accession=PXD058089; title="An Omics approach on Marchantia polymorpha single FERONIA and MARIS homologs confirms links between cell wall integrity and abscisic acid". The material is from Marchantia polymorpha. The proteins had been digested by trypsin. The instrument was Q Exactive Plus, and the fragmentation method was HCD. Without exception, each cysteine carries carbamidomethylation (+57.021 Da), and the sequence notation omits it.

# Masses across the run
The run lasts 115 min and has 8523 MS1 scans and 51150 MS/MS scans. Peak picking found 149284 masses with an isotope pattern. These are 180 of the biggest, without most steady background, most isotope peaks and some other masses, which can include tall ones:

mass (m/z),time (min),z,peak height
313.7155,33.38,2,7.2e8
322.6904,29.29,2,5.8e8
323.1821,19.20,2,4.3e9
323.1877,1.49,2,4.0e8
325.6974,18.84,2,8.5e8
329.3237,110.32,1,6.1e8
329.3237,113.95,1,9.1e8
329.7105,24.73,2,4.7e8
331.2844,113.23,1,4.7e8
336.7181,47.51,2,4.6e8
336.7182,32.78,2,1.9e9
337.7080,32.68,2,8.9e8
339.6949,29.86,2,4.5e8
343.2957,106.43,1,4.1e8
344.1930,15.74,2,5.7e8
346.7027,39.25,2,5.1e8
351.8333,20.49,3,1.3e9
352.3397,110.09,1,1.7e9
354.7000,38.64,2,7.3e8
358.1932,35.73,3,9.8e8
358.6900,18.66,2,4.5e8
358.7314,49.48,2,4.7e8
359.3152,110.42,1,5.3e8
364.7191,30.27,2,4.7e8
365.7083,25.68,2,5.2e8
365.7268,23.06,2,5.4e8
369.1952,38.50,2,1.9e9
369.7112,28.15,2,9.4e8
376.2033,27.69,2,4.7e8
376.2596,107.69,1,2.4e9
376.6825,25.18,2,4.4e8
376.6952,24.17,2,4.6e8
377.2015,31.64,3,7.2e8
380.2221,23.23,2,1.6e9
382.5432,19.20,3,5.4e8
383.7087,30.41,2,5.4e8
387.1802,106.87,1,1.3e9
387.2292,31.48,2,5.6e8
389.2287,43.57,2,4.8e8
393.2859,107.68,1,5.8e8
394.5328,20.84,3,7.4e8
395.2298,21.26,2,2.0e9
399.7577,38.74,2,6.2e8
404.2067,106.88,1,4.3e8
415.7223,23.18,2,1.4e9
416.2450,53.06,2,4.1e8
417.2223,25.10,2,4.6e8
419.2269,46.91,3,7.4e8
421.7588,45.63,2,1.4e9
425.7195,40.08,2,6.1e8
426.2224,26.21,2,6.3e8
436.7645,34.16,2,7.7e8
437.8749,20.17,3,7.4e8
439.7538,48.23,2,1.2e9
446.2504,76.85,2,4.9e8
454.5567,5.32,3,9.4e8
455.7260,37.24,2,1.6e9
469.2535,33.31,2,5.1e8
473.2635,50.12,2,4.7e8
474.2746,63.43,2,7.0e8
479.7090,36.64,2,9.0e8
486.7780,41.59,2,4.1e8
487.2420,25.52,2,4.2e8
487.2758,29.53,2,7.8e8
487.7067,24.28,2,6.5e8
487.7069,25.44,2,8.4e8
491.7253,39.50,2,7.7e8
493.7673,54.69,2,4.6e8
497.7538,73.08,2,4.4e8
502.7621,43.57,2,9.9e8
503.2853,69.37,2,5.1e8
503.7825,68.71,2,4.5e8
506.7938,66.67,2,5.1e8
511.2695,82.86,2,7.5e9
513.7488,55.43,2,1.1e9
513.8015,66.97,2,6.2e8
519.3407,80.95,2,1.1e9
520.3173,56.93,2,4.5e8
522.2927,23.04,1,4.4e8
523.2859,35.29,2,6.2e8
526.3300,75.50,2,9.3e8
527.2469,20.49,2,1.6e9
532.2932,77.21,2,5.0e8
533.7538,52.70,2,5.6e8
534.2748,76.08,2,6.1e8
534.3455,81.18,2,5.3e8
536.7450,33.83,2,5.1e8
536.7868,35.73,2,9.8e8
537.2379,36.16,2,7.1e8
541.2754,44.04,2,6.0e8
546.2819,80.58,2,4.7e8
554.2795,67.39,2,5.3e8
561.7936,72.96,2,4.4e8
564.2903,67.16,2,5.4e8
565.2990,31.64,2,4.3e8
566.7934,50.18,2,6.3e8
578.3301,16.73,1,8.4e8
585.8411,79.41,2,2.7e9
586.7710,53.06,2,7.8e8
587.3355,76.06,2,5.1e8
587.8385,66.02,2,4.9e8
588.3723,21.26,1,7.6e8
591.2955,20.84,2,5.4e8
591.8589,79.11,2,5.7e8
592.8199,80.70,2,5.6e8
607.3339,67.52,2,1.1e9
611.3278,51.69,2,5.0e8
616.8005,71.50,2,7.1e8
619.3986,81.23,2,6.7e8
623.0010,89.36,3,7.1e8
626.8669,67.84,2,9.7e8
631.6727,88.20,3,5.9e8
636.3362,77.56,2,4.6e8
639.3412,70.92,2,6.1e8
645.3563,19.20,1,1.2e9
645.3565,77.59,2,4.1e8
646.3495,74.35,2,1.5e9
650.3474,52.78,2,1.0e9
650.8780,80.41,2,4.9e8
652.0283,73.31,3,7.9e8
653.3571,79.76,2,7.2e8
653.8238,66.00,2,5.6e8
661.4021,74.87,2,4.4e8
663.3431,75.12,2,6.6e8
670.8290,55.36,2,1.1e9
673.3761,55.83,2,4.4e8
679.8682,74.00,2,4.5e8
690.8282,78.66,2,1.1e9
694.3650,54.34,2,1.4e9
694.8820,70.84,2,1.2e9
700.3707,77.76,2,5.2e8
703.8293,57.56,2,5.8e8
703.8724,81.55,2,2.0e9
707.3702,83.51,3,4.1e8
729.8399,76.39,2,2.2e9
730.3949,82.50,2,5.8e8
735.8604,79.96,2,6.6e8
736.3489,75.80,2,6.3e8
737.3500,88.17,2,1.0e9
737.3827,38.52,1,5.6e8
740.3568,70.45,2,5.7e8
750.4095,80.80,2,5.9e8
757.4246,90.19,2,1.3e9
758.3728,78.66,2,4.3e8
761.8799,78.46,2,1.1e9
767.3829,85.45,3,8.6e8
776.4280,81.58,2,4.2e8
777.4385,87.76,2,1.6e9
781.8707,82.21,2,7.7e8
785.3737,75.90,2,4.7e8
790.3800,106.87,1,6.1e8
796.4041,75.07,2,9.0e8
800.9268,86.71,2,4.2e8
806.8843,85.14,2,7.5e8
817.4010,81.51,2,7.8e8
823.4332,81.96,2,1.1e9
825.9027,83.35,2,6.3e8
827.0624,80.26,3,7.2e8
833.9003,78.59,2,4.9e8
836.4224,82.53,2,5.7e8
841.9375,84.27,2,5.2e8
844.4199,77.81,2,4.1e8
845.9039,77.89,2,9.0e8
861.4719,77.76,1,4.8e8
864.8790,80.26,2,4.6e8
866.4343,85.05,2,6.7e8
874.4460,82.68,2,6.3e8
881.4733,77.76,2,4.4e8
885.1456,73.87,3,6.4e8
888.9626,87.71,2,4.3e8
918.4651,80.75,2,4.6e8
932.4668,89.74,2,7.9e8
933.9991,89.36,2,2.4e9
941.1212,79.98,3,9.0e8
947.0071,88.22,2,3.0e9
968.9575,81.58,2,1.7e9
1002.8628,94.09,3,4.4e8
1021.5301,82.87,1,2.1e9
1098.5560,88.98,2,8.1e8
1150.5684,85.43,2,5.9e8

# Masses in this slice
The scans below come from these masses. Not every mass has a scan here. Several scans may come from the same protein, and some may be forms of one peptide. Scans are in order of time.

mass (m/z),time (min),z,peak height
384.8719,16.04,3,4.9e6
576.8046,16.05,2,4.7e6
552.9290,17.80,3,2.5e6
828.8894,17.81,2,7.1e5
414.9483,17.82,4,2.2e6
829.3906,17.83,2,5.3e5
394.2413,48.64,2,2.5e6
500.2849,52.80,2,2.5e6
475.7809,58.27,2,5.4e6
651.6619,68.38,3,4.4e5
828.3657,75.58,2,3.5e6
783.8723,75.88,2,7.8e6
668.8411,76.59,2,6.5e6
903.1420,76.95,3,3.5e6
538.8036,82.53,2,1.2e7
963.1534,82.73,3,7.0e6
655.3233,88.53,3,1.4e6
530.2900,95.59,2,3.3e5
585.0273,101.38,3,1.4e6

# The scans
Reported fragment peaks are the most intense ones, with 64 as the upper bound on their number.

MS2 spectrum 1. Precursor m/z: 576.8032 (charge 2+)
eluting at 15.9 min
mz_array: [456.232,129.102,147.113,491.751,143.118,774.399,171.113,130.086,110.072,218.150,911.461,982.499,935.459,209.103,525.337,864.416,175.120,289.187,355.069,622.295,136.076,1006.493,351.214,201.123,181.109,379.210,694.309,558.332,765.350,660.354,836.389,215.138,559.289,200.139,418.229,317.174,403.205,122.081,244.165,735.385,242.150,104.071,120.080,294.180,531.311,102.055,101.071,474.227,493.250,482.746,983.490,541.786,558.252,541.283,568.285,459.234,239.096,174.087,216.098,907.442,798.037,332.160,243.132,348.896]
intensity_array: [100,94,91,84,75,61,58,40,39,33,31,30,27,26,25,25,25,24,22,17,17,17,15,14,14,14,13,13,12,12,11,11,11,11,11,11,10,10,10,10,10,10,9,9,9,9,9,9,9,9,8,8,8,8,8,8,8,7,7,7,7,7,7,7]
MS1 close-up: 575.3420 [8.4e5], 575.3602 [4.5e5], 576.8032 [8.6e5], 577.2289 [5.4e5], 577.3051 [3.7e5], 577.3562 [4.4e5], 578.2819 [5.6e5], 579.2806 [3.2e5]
Fragment assignments:
147.113 y1
218.150 y2
289.187 y3
418.229 y4
531.311 y5
660.354 y6
774.399 y7
911.461 y8
456.232 y8++
982.499 y9
491.751 y9++
541.283 y10++
171.113 b2
242.150 b3
379.210 b4
493.250 b5
622.295 b6
735.385 b7
864.416 b8
935.459 b9
1006.493 b10
129.102 y1-H2O
130.086 y1-NH3
200.139 y2-H2O
201.123 y2-NH3
482.746 y9-H2O++
143.118 a2
351.214 a4
568.285 parent-NH3++
181.109 internal-AH-CO
209.103 internal-AH
215.138 internal-EI-CO
243.132 internal-EI
102.055 immonium E
110.072 immonium H
541.786 y10++ 13C
Best hit: AVAHNEIEAAK
Confidence: 0.99
Competing matches: none in contention

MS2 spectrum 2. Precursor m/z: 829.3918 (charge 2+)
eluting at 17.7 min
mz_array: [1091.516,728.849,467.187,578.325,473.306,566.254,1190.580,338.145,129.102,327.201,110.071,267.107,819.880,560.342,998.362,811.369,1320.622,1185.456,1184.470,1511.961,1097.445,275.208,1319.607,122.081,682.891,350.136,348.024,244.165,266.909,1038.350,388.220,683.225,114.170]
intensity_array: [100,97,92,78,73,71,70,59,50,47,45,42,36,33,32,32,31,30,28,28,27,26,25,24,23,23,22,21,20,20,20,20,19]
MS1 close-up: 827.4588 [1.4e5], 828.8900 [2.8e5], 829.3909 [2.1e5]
Fragment assignments:
275.208 y2
473.306 y4
560.342 y5
1091.516 y10
1190.580 y11
1319.607 y12
728.849 y13++
338.145 b3
467.187 b4
566.254 b5
998.362 b9
1097.445 b10
1184.470 b11
129.102 y1-H2O
819.880 parent-H2O++
267.107 internal-EH
327.201 internal-PTK
110.071 immonium H
1320.622 y12 13C
Best hit: AEHEVSDDDVSPTKK isolated at M+1
Confidence: 0.99
Competing matches: none in contention

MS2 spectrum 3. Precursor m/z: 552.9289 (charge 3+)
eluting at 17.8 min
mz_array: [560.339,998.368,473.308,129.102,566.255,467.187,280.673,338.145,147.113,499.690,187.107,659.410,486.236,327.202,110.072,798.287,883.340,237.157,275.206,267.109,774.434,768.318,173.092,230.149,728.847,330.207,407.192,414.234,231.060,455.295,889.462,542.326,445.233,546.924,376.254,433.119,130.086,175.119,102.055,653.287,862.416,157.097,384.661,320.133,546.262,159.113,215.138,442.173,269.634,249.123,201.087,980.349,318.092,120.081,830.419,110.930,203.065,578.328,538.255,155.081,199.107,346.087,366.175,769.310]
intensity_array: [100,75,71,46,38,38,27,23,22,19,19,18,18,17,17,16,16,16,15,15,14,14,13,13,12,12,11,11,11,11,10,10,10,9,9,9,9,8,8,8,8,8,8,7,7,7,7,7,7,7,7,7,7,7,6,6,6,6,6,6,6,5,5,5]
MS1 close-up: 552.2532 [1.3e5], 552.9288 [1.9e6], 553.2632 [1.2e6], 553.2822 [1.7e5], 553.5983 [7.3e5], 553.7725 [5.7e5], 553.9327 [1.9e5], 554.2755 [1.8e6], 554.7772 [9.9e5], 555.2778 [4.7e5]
Fragment assignments:
147.113 y1
275.206 y2
376.254 y3
473.308 y4
237.157 y4++
560.339 y5
280.673 y5++
659.410 y6
330.207 y6++
774.434 y7
889.462 y8
445.233 y8++
546.262 y10++
728.847 y13++
486.236 y13+++
201.087 b2
338.145 b3
467.187 b4
566.255 b5
653.287 b6
768.318 b7
384.661 b7++
883.340 b8
442.173 b8++
998.368 b9
499.690 b9++
129.102 y1-H2O
130.086 y1-NH3
455.295 y4-H2O
542.326 y5-H2O
320.133 b3-H2O
980.349 b9-H2O
173.092 a2
546.924 parent-H2O+++
159.113 internal-VS-CO
187.107 internal-VS
199.107 internal-PT
203.065 internal-SD
230.149 internal-TK
231.060 internal-DD
267.109 internal-EH
318.092 internal-SDD
327.202 internal-PTK
346.087 internal-DDD
366.175 internal-HEV
414.234 internal-SPTK
433.119 internal-SDDD
102.055 immonium E
110.072 immonium H
Best hit: AEHEVSDDDVSPTKK
Confidence: 0.99
Competing matches: none in contention

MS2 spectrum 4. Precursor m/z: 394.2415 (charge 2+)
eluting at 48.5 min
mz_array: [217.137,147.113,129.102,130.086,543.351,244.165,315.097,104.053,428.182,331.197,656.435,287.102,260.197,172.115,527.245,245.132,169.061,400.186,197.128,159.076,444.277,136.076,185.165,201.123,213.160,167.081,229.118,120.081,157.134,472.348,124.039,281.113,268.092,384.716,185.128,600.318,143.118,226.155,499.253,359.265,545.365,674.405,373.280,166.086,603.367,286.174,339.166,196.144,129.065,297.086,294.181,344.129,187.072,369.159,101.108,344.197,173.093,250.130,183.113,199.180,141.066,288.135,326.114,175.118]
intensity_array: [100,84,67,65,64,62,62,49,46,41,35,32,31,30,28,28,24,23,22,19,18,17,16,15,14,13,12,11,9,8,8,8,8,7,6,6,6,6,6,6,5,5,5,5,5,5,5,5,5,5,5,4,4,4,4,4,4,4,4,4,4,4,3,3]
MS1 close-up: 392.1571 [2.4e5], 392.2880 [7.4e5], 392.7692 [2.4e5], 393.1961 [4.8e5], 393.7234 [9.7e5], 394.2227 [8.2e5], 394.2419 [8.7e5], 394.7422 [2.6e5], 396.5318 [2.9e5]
Fragment assignments:
147.113 y1
244.165 y2
331.197 y3
444.277 y4
543.351 y5
656.435 y6
245.132 b2
344.197 b3
129.102 y1-H2O
130.086 y1-NH3
226.155 y2-H2O
217.137 a2
183.113 internal-IS-H2O
185.165 internal-LV-CO
201.123 internal-IS
213.160 internal-LV
101.108 immonium K
104.053 immonium M
Best hit: MLVISPK
Confidence: 0.99
Competing matches: none in contention

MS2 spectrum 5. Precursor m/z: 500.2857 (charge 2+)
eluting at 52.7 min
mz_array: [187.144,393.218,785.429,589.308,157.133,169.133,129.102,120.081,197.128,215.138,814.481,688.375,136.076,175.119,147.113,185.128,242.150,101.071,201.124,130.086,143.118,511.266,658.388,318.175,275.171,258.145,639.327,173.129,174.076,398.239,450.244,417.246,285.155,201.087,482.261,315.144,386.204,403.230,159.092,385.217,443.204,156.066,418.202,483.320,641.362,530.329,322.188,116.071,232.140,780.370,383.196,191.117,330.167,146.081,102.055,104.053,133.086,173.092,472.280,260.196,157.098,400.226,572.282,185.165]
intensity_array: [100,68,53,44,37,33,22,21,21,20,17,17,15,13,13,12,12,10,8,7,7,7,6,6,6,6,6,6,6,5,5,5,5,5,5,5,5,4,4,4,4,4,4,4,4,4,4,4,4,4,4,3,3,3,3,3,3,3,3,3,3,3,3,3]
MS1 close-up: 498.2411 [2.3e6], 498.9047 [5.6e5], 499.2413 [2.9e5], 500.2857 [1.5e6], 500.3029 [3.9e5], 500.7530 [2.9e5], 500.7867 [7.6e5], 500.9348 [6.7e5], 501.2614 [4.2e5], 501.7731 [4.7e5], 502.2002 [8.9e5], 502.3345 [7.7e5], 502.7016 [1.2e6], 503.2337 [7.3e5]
Fragment assignments:
147.113 y1
275.171 y2
403.230 y3
589.308 y4
688.375 y5
785.429 y6
393.218 y6++
215.138 b2
129.102 y1-H2O
130.086 y1-NH3
258.145 y2-NH3
385.217 y3-H2O
386.204 y3-NH3
572.282 y4-NH3
197.128 b2-H2O
187.144 a2
315.144 internal-WQ
443.204 internal-WQQ
511.266 internal-PVWQ
639.327 internal-PVWQQ
101.071 immonium Q
159.092 immonium W
Best hit: TLPVWQQK
Confidence: 0.99
Competing matches: none in contention
Probable co-eluting peptide: AIGVQLVNGK (2+), giving b2 185.128, b3 242.150, y3 318.175, y4 417.246, y5 530.329, y6 658.388, y8 814.481

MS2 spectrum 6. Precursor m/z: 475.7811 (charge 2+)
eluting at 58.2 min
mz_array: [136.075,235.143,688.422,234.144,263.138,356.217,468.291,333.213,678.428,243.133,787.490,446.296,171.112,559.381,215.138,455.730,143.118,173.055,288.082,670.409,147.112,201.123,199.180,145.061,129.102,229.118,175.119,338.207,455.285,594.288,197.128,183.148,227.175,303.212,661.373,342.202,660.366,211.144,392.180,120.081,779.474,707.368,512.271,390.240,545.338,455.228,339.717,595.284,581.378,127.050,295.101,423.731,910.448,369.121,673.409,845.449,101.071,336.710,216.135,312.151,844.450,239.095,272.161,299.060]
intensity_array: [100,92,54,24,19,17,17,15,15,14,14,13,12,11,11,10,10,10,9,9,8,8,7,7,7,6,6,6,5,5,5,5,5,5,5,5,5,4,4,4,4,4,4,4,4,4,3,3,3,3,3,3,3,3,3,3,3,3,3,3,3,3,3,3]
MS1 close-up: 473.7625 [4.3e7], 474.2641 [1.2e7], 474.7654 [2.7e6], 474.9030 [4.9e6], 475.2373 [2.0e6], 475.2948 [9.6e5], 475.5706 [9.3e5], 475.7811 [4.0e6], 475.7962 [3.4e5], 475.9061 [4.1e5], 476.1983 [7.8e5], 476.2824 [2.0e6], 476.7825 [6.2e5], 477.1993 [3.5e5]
Fragment assignments:
147.112 y1
234.144 y2
333.213 y3
446.296 y4
559.381 y5
688.422 y6
787.490 y7
263.138 b2
392.180 b3
129.102 y1-H2O
216.135 y2-H2O
215.138 y4-NH3++
670.409 y6-H2O
235.143 a2
199.180 internal-IL-CO
201.123 internal-VE-CO
227.175 internal-IL
229.118 internal-VE
243.133 internal-EI
338.207 internal-EIL-H2O
342.202 internal-VEI
356.217 internal-EIL
455.285 internal-VEIL
136.075 immonium Y
Best hit: YVEILVSK
Confidence: 0.99
Competing matches: none in contention

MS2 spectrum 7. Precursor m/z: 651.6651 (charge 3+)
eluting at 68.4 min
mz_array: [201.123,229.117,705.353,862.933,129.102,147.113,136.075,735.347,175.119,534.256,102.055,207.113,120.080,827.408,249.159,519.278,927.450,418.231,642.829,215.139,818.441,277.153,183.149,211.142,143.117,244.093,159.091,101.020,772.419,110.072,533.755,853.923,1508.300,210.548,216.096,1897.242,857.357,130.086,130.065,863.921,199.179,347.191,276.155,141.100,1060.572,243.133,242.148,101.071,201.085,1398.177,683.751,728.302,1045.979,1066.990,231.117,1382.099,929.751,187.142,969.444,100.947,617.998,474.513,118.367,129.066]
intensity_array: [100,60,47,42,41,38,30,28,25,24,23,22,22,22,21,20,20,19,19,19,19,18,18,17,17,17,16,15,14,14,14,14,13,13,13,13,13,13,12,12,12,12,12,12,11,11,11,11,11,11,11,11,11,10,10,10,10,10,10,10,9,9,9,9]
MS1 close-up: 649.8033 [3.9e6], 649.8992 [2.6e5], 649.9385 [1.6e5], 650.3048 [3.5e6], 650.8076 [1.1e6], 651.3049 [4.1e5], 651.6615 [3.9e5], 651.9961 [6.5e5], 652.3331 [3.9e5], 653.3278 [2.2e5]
Fragment assignments:
147.113 y1
276.155 y2
347.191 y3
418.231 y4
519.278 y5
705.353 y6
818.441 y7
735.347 y12++
827.408 y14++
862.933 y15++
927.450 y16++
229.117 b2
129.102 y1-H2O
130.086 y1-NH3
853.923 y15-H2O++
201.123 a2
201.085 internal-EA
242.148 internal-QI
101.071 immonium Q
102.055 immonium E
110.072 immonium H
159.091 immonium W
Best hit: VEAALHEQEQIWTAAEK
Confidence: 0.99
Competing matches: none in contention

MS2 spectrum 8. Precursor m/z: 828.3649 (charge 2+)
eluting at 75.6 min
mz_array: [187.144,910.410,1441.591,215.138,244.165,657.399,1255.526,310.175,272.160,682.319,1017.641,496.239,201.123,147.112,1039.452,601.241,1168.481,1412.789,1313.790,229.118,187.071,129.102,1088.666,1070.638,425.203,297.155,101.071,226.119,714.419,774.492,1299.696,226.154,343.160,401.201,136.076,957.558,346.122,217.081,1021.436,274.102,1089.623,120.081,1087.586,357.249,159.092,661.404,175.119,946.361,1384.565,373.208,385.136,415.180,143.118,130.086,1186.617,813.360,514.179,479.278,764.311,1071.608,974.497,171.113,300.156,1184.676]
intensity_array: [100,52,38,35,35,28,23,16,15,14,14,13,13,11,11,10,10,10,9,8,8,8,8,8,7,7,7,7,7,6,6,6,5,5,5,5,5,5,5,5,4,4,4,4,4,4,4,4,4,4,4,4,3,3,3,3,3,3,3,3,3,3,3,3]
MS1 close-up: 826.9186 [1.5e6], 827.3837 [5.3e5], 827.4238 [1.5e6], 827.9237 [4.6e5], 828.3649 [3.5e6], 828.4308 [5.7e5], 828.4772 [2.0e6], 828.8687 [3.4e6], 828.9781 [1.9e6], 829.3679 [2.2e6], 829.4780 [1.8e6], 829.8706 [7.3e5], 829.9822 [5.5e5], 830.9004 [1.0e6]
Fragment assignments:
147.112 y1
310.175 y2
425.203 y3
496.239 y4
682.319 y5
813.360 y6
910.410 y7
1039.452 y8
1255.526 y10
1384.565 y11
1441.591 y12
215.138 b2
272.160 b3
401.201 b4
129.102 y1-H2O
130.086 y1-NH3
1021.436 y8-H2O
187.144 a2
244.165 a3
373.208 a4
143.118 internal-LG-CO
171.113 internal-LG
187.071 internal-GE
217.081 internal-ES
274.102 internal-GES
300.156 internal-LGE
346.122 internal-ESE
415.180 internal-PMW
601.241 internal-PMWAD
136.076 immonium Y
159.092 immonium W
Best hit: TLGESEEPMWADYK
Confidence: 0.99
Competing matches: none in contention
Probable co-eluting peptide: DINPQAPTHIVIIPK (2+), giving b2 229.118, b3 343.160, y3 357.249, y9 1017.641, b11 1186.617, b12 1299.696, y12 1313.790, b13 1412.789

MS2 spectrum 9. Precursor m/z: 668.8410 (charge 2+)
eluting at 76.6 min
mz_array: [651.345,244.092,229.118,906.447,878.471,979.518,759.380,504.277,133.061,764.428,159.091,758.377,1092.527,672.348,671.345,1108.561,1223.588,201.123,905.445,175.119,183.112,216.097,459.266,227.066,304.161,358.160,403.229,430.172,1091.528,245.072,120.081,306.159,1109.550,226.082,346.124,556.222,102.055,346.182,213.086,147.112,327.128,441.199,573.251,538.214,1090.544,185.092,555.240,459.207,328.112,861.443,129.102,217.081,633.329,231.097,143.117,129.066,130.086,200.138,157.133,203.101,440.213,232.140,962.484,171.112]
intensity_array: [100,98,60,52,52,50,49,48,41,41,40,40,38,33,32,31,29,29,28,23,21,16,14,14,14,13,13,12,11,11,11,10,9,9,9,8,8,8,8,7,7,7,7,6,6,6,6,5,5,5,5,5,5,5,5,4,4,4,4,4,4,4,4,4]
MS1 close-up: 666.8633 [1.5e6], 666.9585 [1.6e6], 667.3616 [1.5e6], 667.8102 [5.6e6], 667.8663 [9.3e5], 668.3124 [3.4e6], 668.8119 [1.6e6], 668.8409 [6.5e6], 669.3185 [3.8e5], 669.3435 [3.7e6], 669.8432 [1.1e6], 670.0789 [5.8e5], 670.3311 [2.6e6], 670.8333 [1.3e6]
Fragment assignments:
175.119 y1
304.161 y2
403.229 y3
504.277 y4
651.345 y5
764.428 y6
878.471 y7
979.518 y8
1108.561 y9
1223.588 y10
229.118 b2
358.160 b3
459.207 b4
573.251 b5
633.329 y5-H2O
861.443 y7-NH3
962.484 y8-NH3
1090.544 y9-H2O
1091.528 y9-NH3
441.199 b4-H2O
555.240 b5-H2O
556.222 b5-NH3
201.123 a2
203.101 internal-ET-CO
213.086 internal-ET-H2O
216.097 internal-TN
231.097 internal-ET
328.112 internal-DET-H2O
346.124 internal-DET
102.055 immonium E
120.081 immonium F
Best hit: LDETNLFTVER
Confidence: 0.99
Competing matches: none in contention
Probable co-eluting peptide: DQWFSPDINGR (2+), giving y2 232.140, b2 244.092, y3 346.182, b3 430.172, y4 459.266, y6 671.345, y7 758.377, y8 905.445

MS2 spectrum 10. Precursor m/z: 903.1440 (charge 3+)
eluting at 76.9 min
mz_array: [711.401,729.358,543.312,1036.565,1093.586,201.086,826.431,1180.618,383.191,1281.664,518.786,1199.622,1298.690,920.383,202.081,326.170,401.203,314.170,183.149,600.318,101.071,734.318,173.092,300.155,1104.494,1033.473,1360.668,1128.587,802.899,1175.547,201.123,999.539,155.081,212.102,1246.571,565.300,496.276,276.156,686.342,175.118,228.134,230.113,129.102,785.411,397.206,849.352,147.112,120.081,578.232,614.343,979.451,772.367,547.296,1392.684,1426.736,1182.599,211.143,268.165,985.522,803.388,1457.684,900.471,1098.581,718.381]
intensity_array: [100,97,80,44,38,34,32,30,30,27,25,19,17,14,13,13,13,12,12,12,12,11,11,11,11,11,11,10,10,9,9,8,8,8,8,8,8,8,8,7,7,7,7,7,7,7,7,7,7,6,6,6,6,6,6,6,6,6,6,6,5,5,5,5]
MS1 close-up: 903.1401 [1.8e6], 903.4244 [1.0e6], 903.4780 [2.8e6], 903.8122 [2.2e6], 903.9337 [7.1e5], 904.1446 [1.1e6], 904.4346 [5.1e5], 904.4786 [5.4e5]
Fragment assignments:
147.112 y1
276.156 y2
543.312 y5
614.343 y6
711.401 y7
826.431 y8
1036.565 y10
518.786 y10++
1093.586 y11
547.296 y11++
1180.618 y12
1281.664 y13
201.086 b2
314.170 b3
401.203 b4
900.471 b9
999.539 b10
1128.587 b11
1199.622 b12
600.318 b12++
1298.690 b13
129.102 y1-H2O
1392.684 y14-NH3
383.191 b4-H2O
496.276 b5-H2O
1182.599 b12-NH3
173.092 a2
155.081 internal-GP
183.149 internal-PI-CO
201.123 internal-IS
202.081 internal-SN
211.143 internal-PI
212.102 internal-QT-H2O
228.134 internal-VQ
230.113 internal-QT
268.165 internal-GPI
300.155 internal-VEA
326.170 internal-PID
397.206 internal-IDPA
565.300 internal-PAPGLE
101.071 immonium Q
Best hit: AEISLSNGKVEAVQTSGPIDPAPGLEK
Confidence: 0.99
Competing matches: none in contention

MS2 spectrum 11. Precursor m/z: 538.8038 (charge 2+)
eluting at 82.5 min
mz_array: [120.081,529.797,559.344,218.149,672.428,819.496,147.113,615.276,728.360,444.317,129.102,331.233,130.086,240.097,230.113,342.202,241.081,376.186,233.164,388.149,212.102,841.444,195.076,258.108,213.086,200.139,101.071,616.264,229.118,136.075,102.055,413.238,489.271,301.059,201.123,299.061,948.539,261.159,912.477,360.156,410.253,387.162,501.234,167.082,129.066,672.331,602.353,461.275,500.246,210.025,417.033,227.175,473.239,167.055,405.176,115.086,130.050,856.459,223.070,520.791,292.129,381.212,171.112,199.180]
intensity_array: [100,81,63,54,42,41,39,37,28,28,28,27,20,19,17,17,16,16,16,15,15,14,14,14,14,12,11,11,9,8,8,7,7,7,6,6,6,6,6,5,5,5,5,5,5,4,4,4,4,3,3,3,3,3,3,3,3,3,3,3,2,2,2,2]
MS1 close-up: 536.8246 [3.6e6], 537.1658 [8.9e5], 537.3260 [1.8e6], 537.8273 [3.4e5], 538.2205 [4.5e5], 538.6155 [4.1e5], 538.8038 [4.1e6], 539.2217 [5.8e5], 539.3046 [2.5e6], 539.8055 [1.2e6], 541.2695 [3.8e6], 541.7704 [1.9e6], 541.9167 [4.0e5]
Fragment assignments:
147.113 y1
218.149 y2
331.233 y3
444.317 y4
559.344 y5
672.428 y6
819.496 y7
410.253 y7++
948.539 y8
258.108 b2
405.176 b3
129.102 y1-H2O
130.086 y1-NH3
200.139 y2-H2O
201.123 y2-NH3
240.097 b2-H2O
241.081 b2-NH3
387.162 b3-H2O
388.149 b3-NH3
500.246 b4-H2O
501.234 b4-NH3
615.276 b5-H2O
616.264 b5-NH3
728.360 b6-H2O
841.444 b7-H2O
912.477 b8-H2O
101.071 a1
230.113 a2
529.797 parent-H2O++
199.180 internal-IL-CO
227.175 internal-IL
229.118 internal-LD
233.164 internal-FL-CO
261.159 internal-FL
342.202 internal-LDI
376.186 internal-FLD
413.238 internal-DILA
489.271 internal-FLDI
102.055 immonium E
120.081 immonium F
Best hit: QEFLDILAK
Confidence: 0.99
Competing matches: none in contention

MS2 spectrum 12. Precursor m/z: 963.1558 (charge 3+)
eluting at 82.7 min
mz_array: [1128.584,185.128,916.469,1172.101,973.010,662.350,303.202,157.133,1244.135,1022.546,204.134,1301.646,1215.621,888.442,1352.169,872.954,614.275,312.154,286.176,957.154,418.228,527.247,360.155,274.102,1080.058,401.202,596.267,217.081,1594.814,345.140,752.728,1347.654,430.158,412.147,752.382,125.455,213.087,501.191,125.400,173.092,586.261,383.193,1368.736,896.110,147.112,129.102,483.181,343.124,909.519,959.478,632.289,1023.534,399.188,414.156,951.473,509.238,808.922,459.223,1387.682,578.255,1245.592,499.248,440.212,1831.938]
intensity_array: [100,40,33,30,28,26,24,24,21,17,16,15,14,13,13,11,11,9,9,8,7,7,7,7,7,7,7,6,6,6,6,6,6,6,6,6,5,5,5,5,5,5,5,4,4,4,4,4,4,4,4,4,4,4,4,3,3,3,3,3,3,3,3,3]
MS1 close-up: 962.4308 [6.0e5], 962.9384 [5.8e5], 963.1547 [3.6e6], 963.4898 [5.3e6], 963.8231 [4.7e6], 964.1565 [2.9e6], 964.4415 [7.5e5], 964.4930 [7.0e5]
Fragment assignments:
147.112 y1
204.134 y2
303.202 y3
418.228 y4
662.350 y6
888.442 y8
959.478 y9
1347.654 y12
752.382 y13++
808.922 y14++
872.954 y16++
1831.938 y17
916.469 y17++
973.010 y18++
1022.546 y19++
1080.058 y20++
1128.584 y21++
1172.101 y22++
1215.621 y23++
1244.135 y24++
1301.646 y25++
1352.169 y26++
1387.682 y27++
185.128 b2
286.176 b3
401.202 b4
632.289 b7
129.102 y1-H2O
383.193 b4-H2O
440.212 b5-H2O
527.247 b6-H2O
614.275 b7-H2O
157.133 a2
957.154 parent-H2O+++
173.092 internal-AT
213.087 internal-PD
217.081 internal-TD
274.102 internal-TDG
312.154 internal-PDV
345.140 internal-ATDG
360.155 internal-PFD
399.188 internal-SPDV
459.223 internal-PFDV
Best hit: IATDGSSPDVISGAIRPQYAPEPFDVGK
Confidence: 0.99
Competing matches: none in contention

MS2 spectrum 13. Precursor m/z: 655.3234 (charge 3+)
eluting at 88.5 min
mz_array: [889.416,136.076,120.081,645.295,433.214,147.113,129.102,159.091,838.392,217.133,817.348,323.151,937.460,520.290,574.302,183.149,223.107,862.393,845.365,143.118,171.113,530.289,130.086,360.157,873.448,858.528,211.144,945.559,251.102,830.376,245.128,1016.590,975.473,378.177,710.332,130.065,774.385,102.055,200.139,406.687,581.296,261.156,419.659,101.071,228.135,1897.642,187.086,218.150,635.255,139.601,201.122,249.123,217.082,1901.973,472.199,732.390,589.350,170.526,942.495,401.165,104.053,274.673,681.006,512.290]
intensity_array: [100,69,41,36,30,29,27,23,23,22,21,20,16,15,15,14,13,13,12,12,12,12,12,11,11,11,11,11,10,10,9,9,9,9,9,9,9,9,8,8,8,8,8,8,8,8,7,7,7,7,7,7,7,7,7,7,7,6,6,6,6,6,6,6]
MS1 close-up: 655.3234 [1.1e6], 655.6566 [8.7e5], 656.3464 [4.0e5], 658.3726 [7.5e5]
Fragment assignments:
433.214 y4
645.295 y6
323.151 y6++
889.416 y8
401.165 b4
472.199 b5
635.255 b6
862.393 b8
975.473 b9
845.365 b8-NH3
129.102 a2
200.139 internal-LN-CO
217.133 internal-PF-CO
228.135 internal-LN
245.128 internal-PF
360.157 internal-FPD
102.055 immonium E
120.081 immonium F
136.076 immonium Y
Best hit: VGEDAYLNLVPFPDGSNR isolated at M+1
Confidence: 0.90
Competing matches: none in contention

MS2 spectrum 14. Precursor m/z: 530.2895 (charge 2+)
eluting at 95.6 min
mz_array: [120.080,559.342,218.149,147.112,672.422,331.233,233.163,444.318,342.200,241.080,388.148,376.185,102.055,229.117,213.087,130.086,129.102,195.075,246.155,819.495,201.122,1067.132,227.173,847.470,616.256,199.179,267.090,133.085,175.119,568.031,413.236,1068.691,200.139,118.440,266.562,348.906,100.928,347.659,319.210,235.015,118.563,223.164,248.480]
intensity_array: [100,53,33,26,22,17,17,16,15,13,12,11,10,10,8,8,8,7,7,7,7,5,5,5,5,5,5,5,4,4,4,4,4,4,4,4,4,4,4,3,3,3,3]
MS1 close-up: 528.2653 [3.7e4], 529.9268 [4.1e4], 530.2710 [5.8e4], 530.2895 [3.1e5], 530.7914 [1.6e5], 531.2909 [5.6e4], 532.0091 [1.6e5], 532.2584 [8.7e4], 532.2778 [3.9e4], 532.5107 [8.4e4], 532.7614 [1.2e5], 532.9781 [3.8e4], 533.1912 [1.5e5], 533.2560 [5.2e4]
Against scan 11, this peptide measures about 17.03 Da lighter. Recurring here: scan 11's y1, y2, y3, y4, y5, y6 and y7. Shifted by that mass: that scan's b2 to 241.080, b3 to 388.148.
Fragment assignments:
147.112 y1
218.149 y2
331.233 y3
444.318 y4
559.342 y5
672.422 y6
819.495 y7
241.080 b2
388.148 b3
616.256 b5
129.102 y1-H2O
130.086 y1-NH3
200.139 y2-H2O
201.122 y2-NH3
213.087 a2
199.179 internal-IL-CO
227.173 internal-IL
229.117 internal-LD
342.200 internal-LDI
376.185 internal-FLD
413.236 internal-DILA
102.055 immonium E
120.080 immonium F
Best hit: [Gln->pyro-Glu]-QEFLDILAK
Confidence: 0.99
Competing matches: none in contention

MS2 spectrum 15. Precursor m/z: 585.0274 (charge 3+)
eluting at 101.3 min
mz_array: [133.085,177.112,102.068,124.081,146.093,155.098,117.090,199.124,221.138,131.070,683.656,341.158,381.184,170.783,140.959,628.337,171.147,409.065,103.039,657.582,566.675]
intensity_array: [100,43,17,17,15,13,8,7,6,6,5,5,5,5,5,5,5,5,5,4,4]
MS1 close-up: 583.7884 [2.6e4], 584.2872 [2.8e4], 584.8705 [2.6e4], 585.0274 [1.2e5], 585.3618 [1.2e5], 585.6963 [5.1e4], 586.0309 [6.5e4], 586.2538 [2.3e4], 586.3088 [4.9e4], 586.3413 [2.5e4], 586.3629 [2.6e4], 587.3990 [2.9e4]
Fragment assignments: none
Best hit: unknown

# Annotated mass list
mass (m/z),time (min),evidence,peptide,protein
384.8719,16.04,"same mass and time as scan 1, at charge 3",AVAHNEIEAAK,Stomatal closure-related actin-binding protein 1 (A0A176WCP6)
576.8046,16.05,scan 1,AVAHNEIEAAK,Stomatal closure-related actin-binding protein 1 (A0A176WCP6)
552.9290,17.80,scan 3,AEHEVSDDDVSPTKK,Stomatal closure-related actin-binding protein 1 (A0A176WCP6)
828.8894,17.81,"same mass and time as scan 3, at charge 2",AEHEVSDDDVSPTKK,Stomatal closure-related actin-binding protein 1 (A0A176WCP6)
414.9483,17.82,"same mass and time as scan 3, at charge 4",AEHEVSDDDVSPTKK,Stomatal closure-related actin-binding protein 1 (A0A176WCP6)
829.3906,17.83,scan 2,AEHEVSDDDVSPTKK isolated at M+1,Stomatal closure-related actin-binding protein 1 (A0A176WCP6)
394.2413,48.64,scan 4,MLVISPK,RNA helicase (A0A176WPP0)
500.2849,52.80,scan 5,TLPVWQQK,RNA helicase (A0A176WPP0)
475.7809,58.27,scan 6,YVEILVSK,Stomatal closure-related actin-binding protein 1 (A0A176WCP6)
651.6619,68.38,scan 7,VEAALHEQEQIWTAAEK,Stomatal closure-related actin-binding protein 1 (A0A176WCP6)
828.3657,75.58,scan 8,TLGESEEPMWADYK,Uncharacterized protein (A0A176WLA1)
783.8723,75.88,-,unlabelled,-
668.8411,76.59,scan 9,LDETNLFTVER,Uncharacterized protein (A0A176WLA1)
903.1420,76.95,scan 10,AEISLSNGKVEAVQTSGPIDPAPGLEK,Stomatal closure-related actin-binding protein 1 (A0A176WCP6)
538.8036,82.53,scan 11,QEFLDILAK,RNA helicase (A0A176WPP0)
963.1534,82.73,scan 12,IATDGSSPDVISGAIRPQYAPEPFDVGK,Stomatal closure-related actin-binding protein 1 (A0A176WCP6)
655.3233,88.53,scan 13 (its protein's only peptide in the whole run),VGEDAYLNLVPFPDGSNR isolated at M+1,Glucose/Sorbosone dehydrogenase domain-containing protein (A0A176WCE2) (rests on one peptide)
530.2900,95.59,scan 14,[Gln->pyro-Glu]-QEFLDILAK,RNA helicase (A0A176WPP0)
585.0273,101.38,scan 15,unlabelled,-

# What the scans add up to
- Scans 1, 2, 3, 6, 7, 10 and 12: 6 peptides of Stomatal closure-related actin-binding protein 1 (AXG93_402s1170, A0A176WCP6). These scans cover residues 23-37, 172-182, 188-204, 307-334 and 338-372 of its 487 residues.
- Scans 4, 5, 11 and 14: 3 peptides of RNA helicase (AXG93_3253s1250, A0A176WPP0). These scans cover residues 54-70 and 490-496 of its 714 residues.
- Scans 8 and 9: 2 peptides of Uncharacterized protein (AXG93_1193s1160, A0A176WLA1). These scans cover residues 151-175 of its 422 residues.